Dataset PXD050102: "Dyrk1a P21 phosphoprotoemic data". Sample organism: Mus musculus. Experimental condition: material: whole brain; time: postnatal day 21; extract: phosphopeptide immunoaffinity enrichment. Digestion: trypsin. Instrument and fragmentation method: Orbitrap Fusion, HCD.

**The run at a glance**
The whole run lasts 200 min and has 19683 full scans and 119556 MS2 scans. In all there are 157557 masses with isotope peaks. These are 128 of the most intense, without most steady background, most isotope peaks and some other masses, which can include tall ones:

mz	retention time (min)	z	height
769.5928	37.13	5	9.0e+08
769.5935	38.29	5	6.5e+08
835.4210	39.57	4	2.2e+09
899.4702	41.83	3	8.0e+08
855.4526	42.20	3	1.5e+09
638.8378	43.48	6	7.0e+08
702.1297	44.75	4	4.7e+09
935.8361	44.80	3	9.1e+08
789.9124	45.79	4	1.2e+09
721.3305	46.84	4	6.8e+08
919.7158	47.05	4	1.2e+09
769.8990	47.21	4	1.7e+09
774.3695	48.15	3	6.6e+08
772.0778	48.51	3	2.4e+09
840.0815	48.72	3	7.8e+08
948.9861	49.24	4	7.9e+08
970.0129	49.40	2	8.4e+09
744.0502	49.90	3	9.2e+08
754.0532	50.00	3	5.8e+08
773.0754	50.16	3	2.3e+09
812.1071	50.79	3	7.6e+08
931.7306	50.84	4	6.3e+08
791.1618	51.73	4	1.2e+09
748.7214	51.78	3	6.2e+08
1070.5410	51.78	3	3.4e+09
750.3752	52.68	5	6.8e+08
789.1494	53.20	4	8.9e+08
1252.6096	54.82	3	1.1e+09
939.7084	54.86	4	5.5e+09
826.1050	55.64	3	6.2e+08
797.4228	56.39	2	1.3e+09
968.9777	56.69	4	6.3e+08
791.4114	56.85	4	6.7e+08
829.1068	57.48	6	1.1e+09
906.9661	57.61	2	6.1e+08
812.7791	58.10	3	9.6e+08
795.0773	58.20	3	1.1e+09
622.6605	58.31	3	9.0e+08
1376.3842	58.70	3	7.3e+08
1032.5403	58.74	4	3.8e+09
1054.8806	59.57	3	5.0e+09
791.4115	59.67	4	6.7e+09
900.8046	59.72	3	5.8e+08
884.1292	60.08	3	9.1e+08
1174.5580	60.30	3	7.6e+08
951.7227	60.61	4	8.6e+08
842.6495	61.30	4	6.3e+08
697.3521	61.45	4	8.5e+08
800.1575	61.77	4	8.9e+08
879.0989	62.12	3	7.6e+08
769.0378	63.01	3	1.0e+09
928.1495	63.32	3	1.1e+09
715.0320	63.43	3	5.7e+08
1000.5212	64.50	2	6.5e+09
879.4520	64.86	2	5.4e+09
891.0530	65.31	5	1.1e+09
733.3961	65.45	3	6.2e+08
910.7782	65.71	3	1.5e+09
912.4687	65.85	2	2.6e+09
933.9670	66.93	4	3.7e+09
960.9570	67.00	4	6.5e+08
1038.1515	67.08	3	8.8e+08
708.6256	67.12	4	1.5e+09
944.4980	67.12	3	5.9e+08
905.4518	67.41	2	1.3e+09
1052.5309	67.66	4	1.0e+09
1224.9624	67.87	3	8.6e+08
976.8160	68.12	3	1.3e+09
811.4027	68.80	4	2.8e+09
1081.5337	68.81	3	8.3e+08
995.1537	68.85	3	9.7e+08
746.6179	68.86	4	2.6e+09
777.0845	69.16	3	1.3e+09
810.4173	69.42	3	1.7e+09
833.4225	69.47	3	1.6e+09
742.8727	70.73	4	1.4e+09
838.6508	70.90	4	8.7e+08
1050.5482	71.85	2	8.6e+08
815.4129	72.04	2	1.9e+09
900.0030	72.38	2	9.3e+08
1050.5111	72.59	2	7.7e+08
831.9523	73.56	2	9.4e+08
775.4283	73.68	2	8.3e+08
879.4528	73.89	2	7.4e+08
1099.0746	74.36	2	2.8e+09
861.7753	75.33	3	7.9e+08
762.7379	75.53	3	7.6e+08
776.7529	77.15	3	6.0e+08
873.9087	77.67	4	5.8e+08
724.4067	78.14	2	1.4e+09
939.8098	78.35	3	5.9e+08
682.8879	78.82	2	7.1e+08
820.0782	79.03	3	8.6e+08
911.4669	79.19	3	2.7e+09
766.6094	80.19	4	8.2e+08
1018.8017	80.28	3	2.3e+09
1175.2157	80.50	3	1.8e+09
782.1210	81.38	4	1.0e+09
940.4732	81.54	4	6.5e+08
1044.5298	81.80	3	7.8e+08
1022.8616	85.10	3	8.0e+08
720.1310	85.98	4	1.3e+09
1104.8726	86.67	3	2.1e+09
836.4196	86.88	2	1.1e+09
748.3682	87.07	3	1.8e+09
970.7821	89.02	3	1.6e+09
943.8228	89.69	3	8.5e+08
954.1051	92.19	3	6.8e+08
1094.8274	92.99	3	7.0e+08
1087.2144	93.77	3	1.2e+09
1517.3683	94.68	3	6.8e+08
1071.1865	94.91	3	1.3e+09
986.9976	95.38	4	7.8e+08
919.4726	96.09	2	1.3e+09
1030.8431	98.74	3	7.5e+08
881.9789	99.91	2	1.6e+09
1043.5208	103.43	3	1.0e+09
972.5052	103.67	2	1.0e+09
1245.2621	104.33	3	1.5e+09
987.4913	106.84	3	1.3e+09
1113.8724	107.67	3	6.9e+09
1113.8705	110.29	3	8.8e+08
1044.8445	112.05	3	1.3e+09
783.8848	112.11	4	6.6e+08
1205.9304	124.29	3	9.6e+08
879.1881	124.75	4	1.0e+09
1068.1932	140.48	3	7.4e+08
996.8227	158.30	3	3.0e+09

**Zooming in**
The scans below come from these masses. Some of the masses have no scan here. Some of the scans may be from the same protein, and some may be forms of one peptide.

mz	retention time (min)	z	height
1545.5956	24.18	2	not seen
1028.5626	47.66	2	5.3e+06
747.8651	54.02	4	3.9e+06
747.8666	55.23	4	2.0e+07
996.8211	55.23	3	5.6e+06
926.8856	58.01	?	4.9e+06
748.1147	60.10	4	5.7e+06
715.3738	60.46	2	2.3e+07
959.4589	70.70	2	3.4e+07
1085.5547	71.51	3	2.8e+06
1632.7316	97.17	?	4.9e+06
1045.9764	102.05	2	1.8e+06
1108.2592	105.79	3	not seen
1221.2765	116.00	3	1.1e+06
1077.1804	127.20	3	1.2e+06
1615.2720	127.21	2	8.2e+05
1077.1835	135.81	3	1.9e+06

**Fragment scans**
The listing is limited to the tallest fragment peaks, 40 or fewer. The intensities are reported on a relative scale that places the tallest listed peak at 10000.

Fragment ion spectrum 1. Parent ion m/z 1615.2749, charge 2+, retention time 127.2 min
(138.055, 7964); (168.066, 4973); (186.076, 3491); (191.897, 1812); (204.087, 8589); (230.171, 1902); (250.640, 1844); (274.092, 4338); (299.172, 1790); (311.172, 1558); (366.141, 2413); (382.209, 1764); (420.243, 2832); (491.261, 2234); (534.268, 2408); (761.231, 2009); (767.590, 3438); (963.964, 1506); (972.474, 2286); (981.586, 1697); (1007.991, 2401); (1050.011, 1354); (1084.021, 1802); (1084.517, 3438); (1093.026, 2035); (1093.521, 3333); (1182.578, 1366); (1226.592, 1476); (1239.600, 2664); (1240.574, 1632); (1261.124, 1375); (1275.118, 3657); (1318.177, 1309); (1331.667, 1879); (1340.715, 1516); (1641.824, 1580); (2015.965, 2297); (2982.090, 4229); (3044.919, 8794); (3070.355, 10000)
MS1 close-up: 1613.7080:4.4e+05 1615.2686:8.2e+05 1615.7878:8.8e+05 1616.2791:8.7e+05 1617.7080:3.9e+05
Candidate: (tmtpro)-DK(tmtpro)EETEGNESSEATS(ph)PVNAIYSLA [leaning] / (tmtpro)-DK(tmtpro)EETEGNESSEAT(ph)SPVNAIYSLA [doubtful]
From: Neurofascin (Nfasc, Q810U3)
Fragment assignments (best match): b1 420.243 | b12-NH3²⁺ 963.964 | b12²⁺ 972.474 | b3 981.586 | b13²⁺ 1007.991 | b14-NH3²⁺ 1050.011 | b15-H3PO4²⁺ 1093.026 | b15-H3PO4²⁺ iso1 1093.521 | b6 1340.715

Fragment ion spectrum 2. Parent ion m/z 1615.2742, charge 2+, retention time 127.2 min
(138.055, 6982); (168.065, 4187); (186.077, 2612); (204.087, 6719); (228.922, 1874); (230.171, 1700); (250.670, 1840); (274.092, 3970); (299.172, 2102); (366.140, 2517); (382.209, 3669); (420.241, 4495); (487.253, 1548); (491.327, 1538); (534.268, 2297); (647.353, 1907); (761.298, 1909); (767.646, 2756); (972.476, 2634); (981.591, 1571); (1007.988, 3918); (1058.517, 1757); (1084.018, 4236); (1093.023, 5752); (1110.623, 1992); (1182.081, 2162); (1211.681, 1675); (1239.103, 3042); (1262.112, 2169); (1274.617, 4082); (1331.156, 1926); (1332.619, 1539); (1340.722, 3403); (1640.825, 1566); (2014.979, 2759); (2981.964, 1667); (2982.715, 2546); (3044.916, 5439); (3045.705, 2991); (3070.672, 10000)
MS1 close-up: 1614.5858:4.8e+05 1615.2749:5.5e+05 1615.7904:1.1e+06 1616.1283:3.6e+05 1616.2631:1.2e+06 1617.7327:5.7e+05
Candidate: (tmtpro)-DK(tmtpro)EETEGNESSEATS(ph)PVNAIYSLA [fairly confident]
From: Neurofascin (Nfasc, Q810U3)
Fragment assignments: int(NAI) 299.172 | int(PVNA) 382.209 | b1 420.241 | b12²⁺ 972.476 | b3 981.591 | b13²⁺ 1007.988 | b14²⁺ 1058.517 | b15-H3PO4²⁺ 1093.023 | b4 1110.623 | b5 1211.681 | b19²⁺ 1332.619 | b6 1340.722 | b9 1640.825 | b13 2014.979

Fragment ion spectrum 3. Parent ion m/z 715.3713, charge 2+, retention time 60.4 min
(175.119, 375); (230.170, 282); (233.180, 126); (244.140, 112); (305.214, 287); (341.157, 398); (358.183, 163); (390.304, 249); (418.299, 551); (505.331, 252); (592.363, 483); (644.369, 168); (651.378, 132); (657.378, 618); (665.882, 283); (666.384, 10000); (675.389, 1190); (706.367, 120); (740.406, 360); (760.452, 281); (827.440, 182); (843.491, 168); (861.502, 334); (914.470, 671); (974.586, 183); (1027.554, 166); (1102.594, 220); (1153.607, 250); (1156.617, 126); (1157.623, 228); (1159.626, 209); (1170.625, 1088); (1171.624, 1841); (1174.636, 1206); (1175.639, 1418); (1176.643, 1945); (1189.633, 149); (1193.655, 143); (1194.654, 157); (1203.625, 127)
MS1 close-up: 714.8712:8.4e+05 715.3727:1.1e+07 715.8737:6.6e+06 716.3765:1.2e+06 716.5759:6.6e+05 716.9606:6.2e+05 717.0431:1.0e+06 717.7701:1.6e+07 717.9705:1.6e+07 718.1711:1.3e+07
Candidate: (tmtpro)-LSSPATLNS(ph)R [confident]
From: Trypsin (P00761, Sus scrofa), a common contaminant
Fragment assignments: y1 175.119 | y2-H3PO4 244.140 | whole tag 305.214 | y3-H3PO4 358.183 | a1 390.304 | b1 418.299 | b2 505.331 | b3 592.363 | prec-H3PO4²⁺ 666.384 | prec-H2O²⁺ 706.367 | y7-H3PO4 740.406 | b5 760.452 | y8-H3PO4 827.440 | b6-H2O 843.491 | b6 861.502 | y9-H3PO4 914.470 | b7 974.586

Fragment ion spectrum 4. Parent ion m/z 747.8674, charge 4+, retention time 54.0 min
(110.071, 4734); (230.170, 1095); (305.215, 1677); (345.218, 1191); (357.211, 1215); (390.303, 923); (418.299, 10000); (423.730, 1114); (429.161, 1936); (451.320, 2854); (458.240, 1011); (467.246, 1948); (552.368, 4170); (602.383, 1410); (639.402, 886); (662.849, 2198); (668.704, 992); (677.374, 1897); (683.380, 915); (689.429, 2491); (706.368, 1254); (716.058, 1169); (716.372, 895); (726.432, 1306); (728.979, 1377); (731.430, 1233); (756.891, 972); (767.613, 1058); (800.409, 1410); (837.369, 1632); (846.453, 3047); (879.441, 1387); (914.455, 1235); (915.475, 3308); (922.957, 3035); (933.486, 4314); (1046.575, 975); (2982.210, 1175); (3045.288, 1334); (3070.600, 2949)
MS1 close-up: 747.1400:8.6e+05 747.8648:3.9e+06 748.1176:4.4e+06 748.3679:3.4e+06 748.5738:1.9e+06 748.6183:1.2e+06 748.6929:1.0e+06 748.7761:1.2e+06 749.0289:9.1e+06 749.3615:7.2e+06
Candidate: (tmtpro)-LPSEDSLSSASTSHS(ph)ENSVHTK(tmtpro) [tentative] / (tmtpro)-LPSEDSLSSASTSHSENS(ph)VHTK(tmtpro) [doubtful]
From: Phosphatidylinositol-3,5-bisphosphate 3-phosphatase MTMR2 (Mtmr2, Q9Z2D1)
Fragment assignments (best match): Imm-H 110.071 | whole tag 305.215 | y3²⁺ 345.218 | a1 390.303 | b1 418.299 | int(PSED) 429.161 | y1 451.320 | y2 552.368 | b3 602.383 | y9-H3PO4²⁺ 662.849 | y3 689.429 | y10-H3PO4²⁺ 706.368 | b4 731.430 | y11-H3PO4²⁺ 756.891 | y12-H3PO4²⁺ 800.409 | b5 846.453 | y14-H3PO4²⁺ 879.441 | b6-H2O 915.475 | y15-H3PO4²⁺ 922.957 | b6 933.486 | b7 1046.575

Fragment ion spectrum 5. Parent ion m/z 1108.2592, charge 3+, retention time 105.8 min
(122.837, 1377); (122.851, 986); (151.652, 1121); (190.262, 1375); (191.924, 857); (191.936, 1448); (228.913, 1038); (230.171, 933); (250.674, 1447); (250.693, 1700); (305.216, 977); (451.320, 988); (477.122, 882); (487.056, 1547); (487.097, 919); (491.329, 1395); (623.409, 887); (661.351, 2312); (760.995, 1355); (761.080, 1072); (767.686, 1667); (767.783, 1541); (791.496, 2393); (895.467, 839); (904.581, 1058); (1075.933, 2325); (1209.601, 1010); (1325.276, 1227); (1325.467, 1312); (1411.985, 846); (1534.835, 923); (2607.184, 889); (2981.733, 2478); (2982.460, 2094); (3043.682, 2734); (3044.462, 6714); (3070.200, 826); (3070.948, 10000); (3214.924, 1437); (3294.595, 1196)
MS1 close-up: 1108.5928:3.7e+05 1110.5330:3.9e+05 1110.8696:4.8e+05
Candidate: (tmtpro)-EDTTTLEDS(ph)LVK(tmtpro)GPEDIPAATK(tmtpro) [doubtful] / (tmtpro)-EDTT(ph)TLEDSLVK(tmtpro)GPEDIPAATK(tmtpro) [doubtful] / (tmtpro)-EDTTT(ph)LEDSLVK(tmtpro)GPEDIPAATK(tmtpro) [doubtful] / (tmtpro)-EDT(ph)TTLEDSLVK(tmtpro)GPEDIPAATK(tmtpro) [doubtful]
From: Sodium/iodide cotransporter (Slc5a5, Q99PN0), if the peptide is right
Fragment assignments (best match): whole tag 305.216 | y1 451.320 | y3 623.409 | y5 791.496 | y6 904.581

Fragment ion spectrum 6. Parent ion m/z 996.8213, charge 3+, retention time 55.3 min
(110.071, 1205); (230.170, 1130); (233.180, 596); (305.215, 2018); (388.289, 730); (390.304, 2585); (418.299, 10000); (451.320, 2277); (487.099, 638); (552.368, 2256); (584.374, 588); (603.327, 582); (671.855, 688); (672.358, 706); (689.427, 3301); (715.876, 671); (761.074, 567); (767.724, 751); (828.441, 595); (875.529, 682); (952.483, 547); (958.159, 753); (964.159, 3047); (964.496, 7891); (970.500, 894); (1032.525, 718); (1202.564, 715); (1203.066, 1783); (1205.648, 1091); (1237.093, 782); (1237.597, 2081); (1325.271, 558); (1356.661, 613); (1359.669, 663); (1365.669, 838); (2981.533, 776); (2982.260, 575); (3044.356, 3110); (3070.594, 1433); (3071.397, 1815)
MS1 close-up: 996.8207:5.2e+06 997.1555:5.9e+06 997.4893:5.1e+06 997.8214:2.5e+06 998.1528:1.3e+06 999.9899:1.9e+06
Candidate: (tmtpro)-LPS(ph)EDSLSSASTSHSENSVHTK(tmtpro) [fairly confident]
From: Phosphatidylinositol-3,5-bisphosphate 3-phosphatase MTMR2 (Mtmr2, Q9Z2D1)
Fragment assignments: Imm-H 110.071 | whole tag 305.215 | a1 390.304 | b1 418.299 | y1 451.320 | y2 552.368 | b3-H3PO4 584.374 | y8²⁺ 603.327 | y9²⁺ 671.855 | y9²⁺ iso1 672.358 | y3 689.427 | b5-H3PO4 828.441 | y5 875.529 | prec-H3PO4³⁺ 964.159 | prec-H3PO4³⁺ iso1 964.496 | y8 1205.648 | y21-H3PO4²⁺ 1237.093 | y21-H3PO4²⁺ iso1 1237.597

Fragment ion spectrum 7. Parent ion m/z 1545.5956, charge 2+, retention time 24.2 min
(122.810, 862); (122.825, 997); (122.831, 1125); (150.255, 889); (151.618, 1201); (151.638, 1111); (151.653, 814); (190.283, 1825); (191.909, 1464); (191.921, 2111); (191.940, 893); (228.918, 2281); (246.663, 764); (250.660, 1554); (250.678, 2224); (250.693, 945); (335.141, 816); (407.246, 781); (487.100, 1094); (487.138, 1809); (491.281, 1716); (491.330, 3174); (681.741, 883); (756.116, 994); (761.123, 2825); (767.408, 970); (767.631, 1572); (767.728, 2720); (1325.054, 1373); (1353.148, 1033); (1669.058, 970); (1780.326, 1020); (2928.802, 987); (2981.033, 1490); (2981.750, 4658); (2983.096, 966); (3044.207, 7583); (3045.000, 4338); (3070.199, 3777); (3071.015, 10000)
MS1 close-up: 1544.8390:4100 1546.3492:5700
Candidate: none found

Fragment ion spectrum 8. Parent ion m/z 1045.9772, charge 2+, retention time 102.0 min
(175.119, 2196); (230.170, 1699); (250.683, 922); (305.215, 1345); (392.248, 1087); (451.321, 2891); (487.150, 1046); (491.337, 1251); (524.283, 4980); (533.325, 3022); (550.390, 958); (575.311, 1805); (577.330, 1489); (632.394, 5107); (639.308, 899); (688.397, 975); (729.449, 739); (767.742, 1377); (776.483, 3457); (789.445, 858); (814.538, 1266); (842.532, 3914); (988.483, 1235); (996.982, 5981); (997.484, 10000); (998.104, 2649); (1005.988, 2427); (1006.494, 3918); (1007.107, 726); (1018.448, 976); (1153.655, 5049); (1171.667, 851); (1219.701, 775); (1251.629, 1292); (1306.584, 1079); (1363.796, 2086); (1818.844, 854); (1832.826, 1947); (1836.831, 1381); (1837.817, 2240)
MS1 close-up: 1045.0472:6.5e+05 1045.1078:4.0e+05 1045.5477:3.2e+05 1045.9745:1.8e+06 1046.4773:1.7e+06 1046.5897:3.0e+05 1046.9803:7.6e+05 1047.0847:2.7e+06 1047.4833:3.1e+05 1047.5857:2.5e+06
Candidate: (tmtpro)-SNS(ph)LTWYSEDSYVR [fairly confident] / (tmtpro)-SNSLT(ph)WYSEDSYVR [doubtful]
From: Amyloid-beta A4 precursor protein-binding family B member 3 (Apbb3, Q8R1C9)
Fragment assignments (best match): y1 175.119 | whole tag 305.215 | b1 392.248 | y4 524.283 | b3-H3PO4 575.311 | y5 639.308 | b4-H3PO4 688.397 | b5-H3PO4 789.445 | prec-H3PO4²⁺ 996.982 | prec-H3PO4²⁺ iso1 997.484 | y8 1018.448 | b13-H3PO4 1818.844

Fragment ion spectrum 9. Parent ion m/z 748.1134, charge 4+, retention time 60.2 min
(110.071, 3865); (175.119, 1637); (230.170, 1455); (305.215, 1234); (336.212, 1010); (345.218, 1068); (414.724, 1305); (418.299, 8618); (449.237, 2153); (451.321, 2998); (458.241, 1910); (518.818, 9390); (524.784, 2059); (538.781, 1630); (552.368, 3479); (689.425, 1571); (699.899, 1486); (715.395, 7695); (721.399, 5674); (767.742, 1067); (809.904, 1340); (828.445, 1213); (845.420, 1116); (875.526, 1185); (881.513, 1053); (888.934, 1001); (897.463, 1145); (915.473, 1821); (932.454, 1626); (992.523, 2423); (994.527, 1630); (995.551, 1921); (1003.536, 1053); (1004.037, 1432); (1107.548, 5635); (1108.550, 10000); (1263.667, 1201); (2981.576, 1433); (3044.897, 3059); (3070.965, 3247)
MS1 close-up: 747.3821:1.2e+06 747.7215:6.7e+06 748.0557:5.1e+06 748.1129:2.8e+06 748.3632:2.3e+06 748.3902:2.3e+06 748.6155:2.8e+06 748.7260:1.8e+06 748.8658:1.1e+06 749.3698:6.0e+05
Against scan 6, the neutral mass is about 0.98 Da heavier. The peaks in common include scan 6's b1, y1, y2, y3 and y5.
Candidate: (tmtpro)-LPSEDS(ph)LSSASTSHSEN(deam)SVHTK(tmtpro) [fairly confident]
From: Phosphatidylinositol-3,5-bisphosphate 3-phosphatase MTMR2 (Mtmr2, Q9Z2D1)
Fragment assignments: Imm-H 110.071 | whole tag 305.215 | y3-H2O²⁺ 336.212 | y3²⁺ 345.218 | b1 418.299 | y1 451.321 | y2 552.368 | y3 689.425 | y12²⁺ 809.904 | b5-H2O 828.445 | y13²⁺ 845.420 | y5 875.526 | y14²⁺ 888.934 | b6-H3PO4 915.473 | y15²⁺ 932.454

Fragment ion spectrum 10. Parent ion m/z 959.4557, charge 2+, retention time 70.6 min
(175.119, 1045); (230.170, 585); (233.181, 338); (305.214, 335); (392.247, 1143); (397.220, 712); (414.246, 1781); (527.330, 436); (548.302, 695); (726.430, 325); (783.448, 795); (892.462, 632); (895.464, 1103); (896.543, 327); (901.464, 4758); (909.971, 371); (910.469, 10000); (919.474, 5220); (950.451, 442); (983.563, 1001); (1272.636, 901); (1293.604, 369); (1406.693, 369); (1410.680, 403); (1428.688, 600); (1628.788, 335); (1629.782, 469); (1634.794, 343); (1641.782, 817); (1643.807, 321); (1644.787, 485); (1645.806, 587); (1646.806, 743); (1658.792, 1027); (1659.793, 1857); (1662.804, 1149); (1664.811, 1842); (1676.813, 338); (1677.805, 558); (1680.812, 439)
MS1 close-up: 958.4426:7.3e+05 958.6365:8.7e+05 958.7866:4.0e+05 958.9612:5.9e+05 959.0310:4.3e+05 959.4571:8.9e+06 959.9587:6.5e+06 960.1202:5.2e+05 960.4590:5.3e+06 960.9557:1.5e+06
Candidate: (tmtpro)-SSS(ph)C(cam)ESLGAQLPAAR [leaning] / (tmtpro)-SS(ph)SC(cam)ESLGAQLPAAR [doubtful]
From: Phosphatidylinositol-3,5-bisphosphate 3-phosphatase MTMR2 (Mtmr2, Q9Z2D1)
Fragment assignments (best match): y1 175.119 | whole tag 305.214 | b1 392.247 | y4-NH3 397.220 | y4 414.246 | y5 527.330 | b3-H3PO4 548.302 | y7 726.430 | y8 783.448 | prec-H3PO4²⁺ 910.469 | prec-H2O²⁺ 950.451 | y10 983.563 | y12 1272.636 | b10-H3PO4 1293.604 | b11-H3PO4 1406.693 | y14-H3PO4 1428.688 | b14-H3PO4 1645.806 | b14-H3PO4 iso1 1646.806

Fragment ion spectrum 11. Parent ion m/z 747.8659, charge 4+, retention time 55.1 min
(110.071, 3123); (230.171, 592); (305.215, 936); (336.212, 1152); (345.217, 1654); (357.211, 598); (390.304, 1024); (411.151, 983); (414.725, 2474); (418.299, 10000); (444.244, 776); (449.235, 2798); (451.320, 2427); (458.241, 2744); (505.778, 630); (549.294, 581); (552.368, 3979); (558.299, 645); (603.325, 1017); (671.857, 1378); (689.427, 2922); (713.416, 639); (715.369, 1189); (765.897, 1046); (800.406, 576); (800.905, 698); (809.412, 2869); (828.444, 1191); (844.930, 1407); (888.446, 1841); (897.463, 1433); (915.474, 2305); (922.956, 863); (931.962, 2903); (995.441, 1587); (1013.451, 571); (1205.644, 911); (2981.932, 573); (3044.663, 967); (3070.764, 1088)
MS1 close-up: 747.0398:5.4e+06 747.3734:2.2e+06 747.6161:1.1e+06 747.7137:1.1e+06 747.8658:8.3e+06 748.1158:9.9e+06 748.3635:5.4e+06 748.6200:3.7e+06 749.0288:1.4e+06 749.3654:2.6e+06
The same neutral mass as scan 6, at another charge and at about the same time. The peaks in common include that scan's b1, y1, y2, y3, y8, y8²⁺ and y9²⁺.
Candidate: (tmtpro)-LPS(ph)EDSLSSASTSHSENSVHTK(tmtpro) [confident]
From: Phosphatidylinositol-3,5-bisphosphate 3-phosphatase MTMR2 (Mtmr2, Q9Z2D1)
Fragment assignments: Imm-H 110.071 | whole tag 305.215 | y3-H2O²⁺ 336.212 | y3²⁺ 345.217 | a1 390.304 | b1 418.299 | y1 451.320 | y2 552.368 | y8²⁺ 603.325 | y9²⁺ 671.857 | y3 689.427 | b4-H3PO4 713.416 | y10²⁺ 715.369 | y11²⁺ 765.897 | y12-H2O²⁺ 800.406 | y12-NH3²⁺ 800.905 | y12²⁺ 809.412 | b5-H3PO4 828.444 | y13²⁺ 844.930 | y14²⁺ 888.446 | b6-H3PO4 915.474 | y15-H2O²⁺ 922.956 | y15²⁺ 931.962 | b6-H2O 995.441 | b6 1013.451 | y8 1205.644

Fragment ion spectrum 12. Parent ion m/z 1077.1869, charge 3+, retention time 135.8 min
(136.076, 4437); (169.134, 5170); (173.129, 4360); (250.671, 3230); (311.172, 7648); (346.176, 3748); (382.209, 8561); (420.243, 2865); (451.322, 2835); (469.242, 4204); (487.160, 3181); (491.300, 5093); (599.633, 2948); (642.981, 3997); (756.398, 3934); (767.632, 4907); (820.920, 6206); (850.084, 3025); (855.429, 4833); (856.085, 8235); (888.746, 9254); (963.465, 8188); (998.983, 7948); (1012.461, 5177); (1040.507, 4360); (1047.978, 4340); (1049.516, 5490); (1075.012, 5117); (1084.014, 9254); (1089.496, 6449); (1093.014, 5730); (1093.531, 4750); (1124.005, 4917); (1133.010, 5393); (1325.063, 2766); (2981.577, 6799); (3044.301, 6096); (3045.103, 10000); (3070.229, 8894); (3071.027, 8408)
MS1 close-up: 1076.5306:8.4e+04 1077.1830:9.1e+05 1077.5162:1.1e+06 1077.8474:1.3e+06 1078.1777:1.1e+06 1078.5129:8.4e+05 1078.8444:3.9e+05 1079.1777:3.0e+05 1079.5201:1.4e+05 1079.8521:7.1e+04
Candidate: (tmtpro)-DK(tmtpro)EETEGNES(ph)SEATSPVNAIYSLA [leaning] / (tmtpro)-DK(tmtpro)EETEGNESS(ph)EATSPVNAIYSLA [doubtful]
From: Neurofascin (Nfasc, Q810U3)
Fragment assignments (best match): Imm-Y 136.076 | int(PVN) 311.172 | int(PVNA) 382.209 | b1 420.243 | b3²⁺ 491.300 | b8²⁺ 756.398 | b9²⁺ 820.920 | b10-H3PO4²⁺ 855.429 | b12-H3PO4²⁺ 963.465 | b13-H3PO4²⁺ 998.983 | b12²⁺ 1012.461 | b13²⁺ 1047.978 | b14-H3PO4²⁺ 1049.516 | b14-H2O²⁺ 1089.496 | b15-H2O²⁺ 1133.010

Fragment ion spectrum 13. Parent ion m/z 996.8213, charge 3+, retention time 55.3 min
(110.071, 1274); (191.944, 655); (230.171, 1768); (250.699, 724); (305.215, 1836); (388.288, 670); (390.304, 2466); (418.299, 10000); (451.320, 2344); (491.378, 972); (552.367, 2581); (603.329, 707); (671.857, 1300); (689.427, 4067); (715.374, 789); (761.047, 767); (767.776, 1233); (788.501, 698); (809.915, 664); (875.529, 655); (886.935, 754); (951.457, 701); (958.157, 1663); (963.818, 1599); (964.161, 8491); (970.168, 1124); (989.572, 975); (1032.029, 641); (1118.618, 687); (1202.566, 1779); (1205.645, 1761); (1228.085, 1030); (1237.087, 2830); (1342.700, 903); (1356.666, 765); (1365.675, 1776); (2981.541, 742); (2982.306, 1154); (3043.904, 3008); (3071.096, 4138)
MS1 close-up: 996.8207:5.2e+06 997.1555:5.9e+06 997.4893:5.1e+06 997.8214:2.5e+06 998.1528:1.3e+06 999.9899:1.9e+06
Same precursor as scan 6 and at about the same time. Recurring here: scan 6's b1, y1, y2, y3, y5, y8, y8²⁺ and y9²⁺.
Candidate: (tmtpro)-LPS(ph)EDSLSSASTSHSENSVHTK(tmtpro) [leaning] / (tmtpro)-LPSEDS(ph)LSSASTSHSENSVHTK(tmtpro) [doubtful]
From: Phosphatidylinositol-3,5-bisphosphate 3-phosphatase MTMR2 (Mtmr2, Q9Z2D1)
Fragment assignments (best match): Imm-H 110.071 | whole tag 305.215 | a1 390.304 | b1 418.299 | y1 451.320 | y2 552.367 | y8²⁺ 603.329 | y9²⁺ 671.857 | y3 689.427 | y10²⁺ 715.374 | y4 788.501 | y5 875.529 | b15-H3PO4²⁺ 886.935 | b16-H3PO4²⁺ 951.457 | prec-H3PO4³⁺ 964.161 | y6 989.572 | y17²⁺ 1032.029 | y7 1118.618 | y8 1205.645 | y21-H3PO4²⁺ 1237.087 | y9 1342.700

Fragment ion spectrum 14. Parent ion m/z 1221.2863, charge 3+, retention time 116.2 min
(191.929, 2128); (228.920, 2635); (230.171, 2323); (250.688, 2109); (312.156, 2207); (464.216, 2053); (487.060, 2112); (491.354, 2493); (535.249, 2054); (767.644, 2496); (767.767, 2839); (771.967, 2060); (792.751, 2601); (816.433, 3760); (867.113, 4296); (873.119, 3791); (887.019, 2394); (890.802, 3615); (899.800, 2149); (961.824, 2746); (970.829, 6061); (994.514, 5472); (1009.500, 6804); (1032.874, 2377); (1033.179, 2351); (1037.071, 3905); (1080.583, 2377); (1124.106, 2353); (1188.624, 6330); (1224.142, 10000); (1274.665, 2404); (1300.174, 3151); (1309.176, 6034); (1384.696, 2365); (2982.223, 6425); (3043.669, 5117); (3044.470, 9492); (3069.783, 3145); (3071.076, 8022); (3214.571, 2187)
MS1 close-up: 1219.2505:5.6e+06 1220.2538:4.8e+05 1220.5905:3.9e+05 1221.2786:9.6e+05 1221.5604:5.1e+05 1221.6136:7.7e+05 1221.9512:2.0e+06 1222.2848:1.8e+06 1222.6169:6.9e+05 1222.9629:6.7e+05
Compared with scan 2, this peptide measures about 432.30 Da heavier. Shifted by that mass, divided by the ion's charge: scan 2's b12²⁺ to 1188.624 (b13²⁺ here), b13²⁺ to 1224.142 (b14²⁺ here), b14²⁺ to 1274.665 (b15²⁺ here).
Candidate: (tmtpro)-K(tmtpro)DK(tmtpro)EETEGNESSEATS(ph)PVNAIYSLA [fairly confident]
From: Neurofascin (Nfasc, Q810U3)
Fragment assignments: b5²⁺ 771.967 | b7²⁺ 887.019 | b10²⁺ 1037.071 | b11²⁺ 1080.583 | b12²⁺ 1124.106 | b13²⁺ 1188.624 | b14²⁺ 1224.142 | b15²⁺ 1274.665 | b16-H3PO4²⁺ 1309.176

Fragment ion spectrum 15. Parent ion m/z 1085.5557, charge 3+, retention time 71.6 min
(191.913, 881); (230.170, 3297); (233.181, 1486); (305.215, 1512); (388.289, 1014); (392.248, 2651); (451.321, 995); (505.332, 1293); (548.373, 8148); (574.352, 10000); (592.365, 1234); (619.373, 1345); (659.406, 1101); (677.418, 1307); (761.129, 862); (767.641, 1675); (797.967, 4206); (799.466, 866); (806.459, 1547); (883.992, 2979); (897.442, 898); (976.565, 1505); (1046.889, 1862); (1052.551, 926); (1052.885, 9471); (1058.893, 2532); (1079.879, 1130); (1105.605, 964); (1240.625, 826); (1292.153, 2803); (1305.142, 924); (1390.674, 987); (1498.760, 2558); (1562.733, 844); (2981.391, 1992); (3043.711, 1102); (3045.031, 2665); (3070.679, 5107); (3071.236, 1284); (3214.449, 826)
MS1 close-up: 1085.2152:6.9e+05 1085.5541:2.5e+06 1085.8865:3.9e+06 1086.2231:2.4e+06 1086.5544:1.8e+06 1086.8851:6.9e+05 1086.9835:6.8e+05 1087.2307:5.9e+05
Candidate: (tmtpro)-SLS(ph)PGAASSSSGDGDGK(tmtpro)EGLEEPK(tmtpro) [confident]
From: Zinc finger protein AEBP2 (Aebp2, Q9Z248)
Fragment assignments: whole tag 305.215 | b1 392.248 | y1 451.321 | b2 505.332 | y2 548.373 | b3-H3PO4 574.352 | int(GK(tmtpro)E) 619.373 | y3-H2O 659.406 | y3 677.418 | y9²⁺ 797.967 | b6-H3PO4 799.466 | y4 806.459 | y11²⁺ 883.992 | b6 897.442 | y6 976.565 | prec-H3PO4³⁺ 1052.885 | prec-NH3³⁺ 1079.879 | y7 1105.605 | b21-H3PO4²⁺ 1240.625 | y21²⁺ 1292.153 | b22-H3PO4²⁺ 1305.142 | b13-H3PO4 1390.674 | b15-H3PO4 1562.733

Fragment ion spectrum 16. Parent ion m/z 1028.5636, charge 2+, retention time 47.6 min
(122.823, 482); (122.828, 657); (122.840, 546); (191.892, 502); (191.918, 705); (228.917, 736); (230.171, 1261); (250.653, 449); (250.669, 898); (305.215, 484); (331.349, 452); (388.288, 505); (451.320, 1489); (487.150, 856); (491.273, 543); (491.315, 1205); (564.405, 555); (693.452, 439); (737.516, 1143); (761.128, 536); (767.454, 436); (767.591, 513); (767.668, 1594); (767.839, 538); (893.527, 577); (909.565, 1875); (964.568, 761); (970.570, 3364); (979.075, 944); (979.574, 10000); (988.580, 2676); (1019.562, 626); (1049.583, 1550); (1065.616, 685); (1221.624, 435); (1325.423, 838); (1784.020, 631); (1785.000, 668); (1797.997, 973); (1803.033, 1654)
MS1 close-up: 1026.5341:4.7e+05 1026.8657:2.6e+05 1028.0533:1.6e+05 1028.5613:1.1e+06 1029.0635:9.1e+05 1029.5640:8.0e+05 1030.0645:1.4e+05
Candidate: (tmtpro)-K(tmtpro)GDSS(ph)AEELK(tmtpro) [leaning] / (tmtpro)-K(tmtpro)GDS(ph)SAEELK(tmtpro) [doubtful]
From: Large ribosomal subunit protein eL13 (Rpl13, P47963)
Fragment assignments (best match): whole tag 305.215 | y1 451.320 | y2 564.405 | y3 693.452 | b1 737.516 | y5 893.527 | b3 909.565 | prec-H3PO4²⁺ 979.574 | prec-H2O²⁺ 1019.562 | y7-H3PO4 1049.583 | b5-H3PO4 1065.616 | y9-H3PO4 1221.624

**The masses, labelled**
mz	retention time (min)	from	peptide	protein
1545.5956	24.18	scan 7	no label	-
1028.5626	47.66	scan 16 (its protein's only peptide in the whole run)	(tmtpro)-K(tmtpro)GDSS(ph)AEELK(tmtpro) (site uncertain)	Rpl13 (rests on one peptide)
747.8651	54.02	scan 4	(tmtpro)-LPSEDSLSSASTSHS(ph)ENSVHTK(tmtpro) (site uncertain)	Mtmr2
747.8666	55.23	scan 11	(tmtpro)-LPS(ph)EDSLSSASTSHSENSVHTK(tmtpro)	Mtmr2
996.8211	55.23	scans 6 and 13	(tmtpro)-LPS(ph)EDSLSSASTSHSENSVHTK(tmtpro)	Mtmr2
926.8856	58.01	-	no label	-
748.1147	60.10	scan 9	(tmtpro)-LPSEDS(ph)LSSASTSHSEN(deam)SVHTK(tmtpro)	Mtmr2
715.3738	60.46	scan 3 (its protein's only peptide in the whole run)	(tmtpro)-LSSPATLNS(ph)R	Trypsin (P00761) of Sus scrofa, a contaminant (rests on one peptide)
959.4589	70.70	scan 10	(tmtpro)-SSS(ph)C(cam)ESLGAQLPAAR (site uncertain)	Mtmr2
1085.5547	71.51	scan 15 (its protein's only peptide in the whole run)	(tmtpro)-SLS(ph)PGAASSSSGDGDGK(tmtpro)EGLEEPK(tmtpro)	Aebp2 (rests on one peptide)
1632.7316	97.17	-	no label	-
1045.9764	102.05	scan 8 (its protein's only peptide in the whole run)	(tmtpro)-SNS(ph)LTWYSEDSYVR (site uncertain)	Apbb3 (rests on one peptide)
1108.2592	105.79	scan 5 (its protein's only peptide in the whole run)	(tmtpro)-EDTTTLEDS(ph)LVK(tmtpro)GPEDIPAATK(tmtpro) (only a guess)	Slc5a5, if the peptide is right (rests on one peptide)
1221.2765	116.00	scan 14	(tmtpro)-K(tmtpro)DK(tmtpro)EETEGNESSEATS(ph)PVNAIYSLA	Nfasc
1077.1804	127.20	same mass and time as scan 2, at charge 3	(tmtpro)-DK(tmtpro)EETEGNESSEATS(ph)PVNAIYSLA	Nfasc
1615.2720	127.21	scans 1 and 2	(tmtpro)-DK(tmtpro)EETEGNESSEATS(ph)PVNAIYSLA	Nfasc
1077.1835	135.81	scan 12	(tmtpro)-DK(tmtpro)EETEGNES(ph)SEATSPVNAIYSLA (site uncertain)	Nfasc

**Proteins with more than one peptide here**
- Scans 1, 2, 12 and 14: 2 peptides of Neurofascin (Nfasc, Q810U3). These scans cover residues 1216-1240 of its 1240 residues.
- Scans 4, 6, 9, 10, 11 and 13: 2 peptides of Phosphatidylinositol-3,5-bisphosphate 3-phosphatase MTMR2 (Mtmr2, Q9Z2D1). These scans cover residues 4-40 of its 643 residues.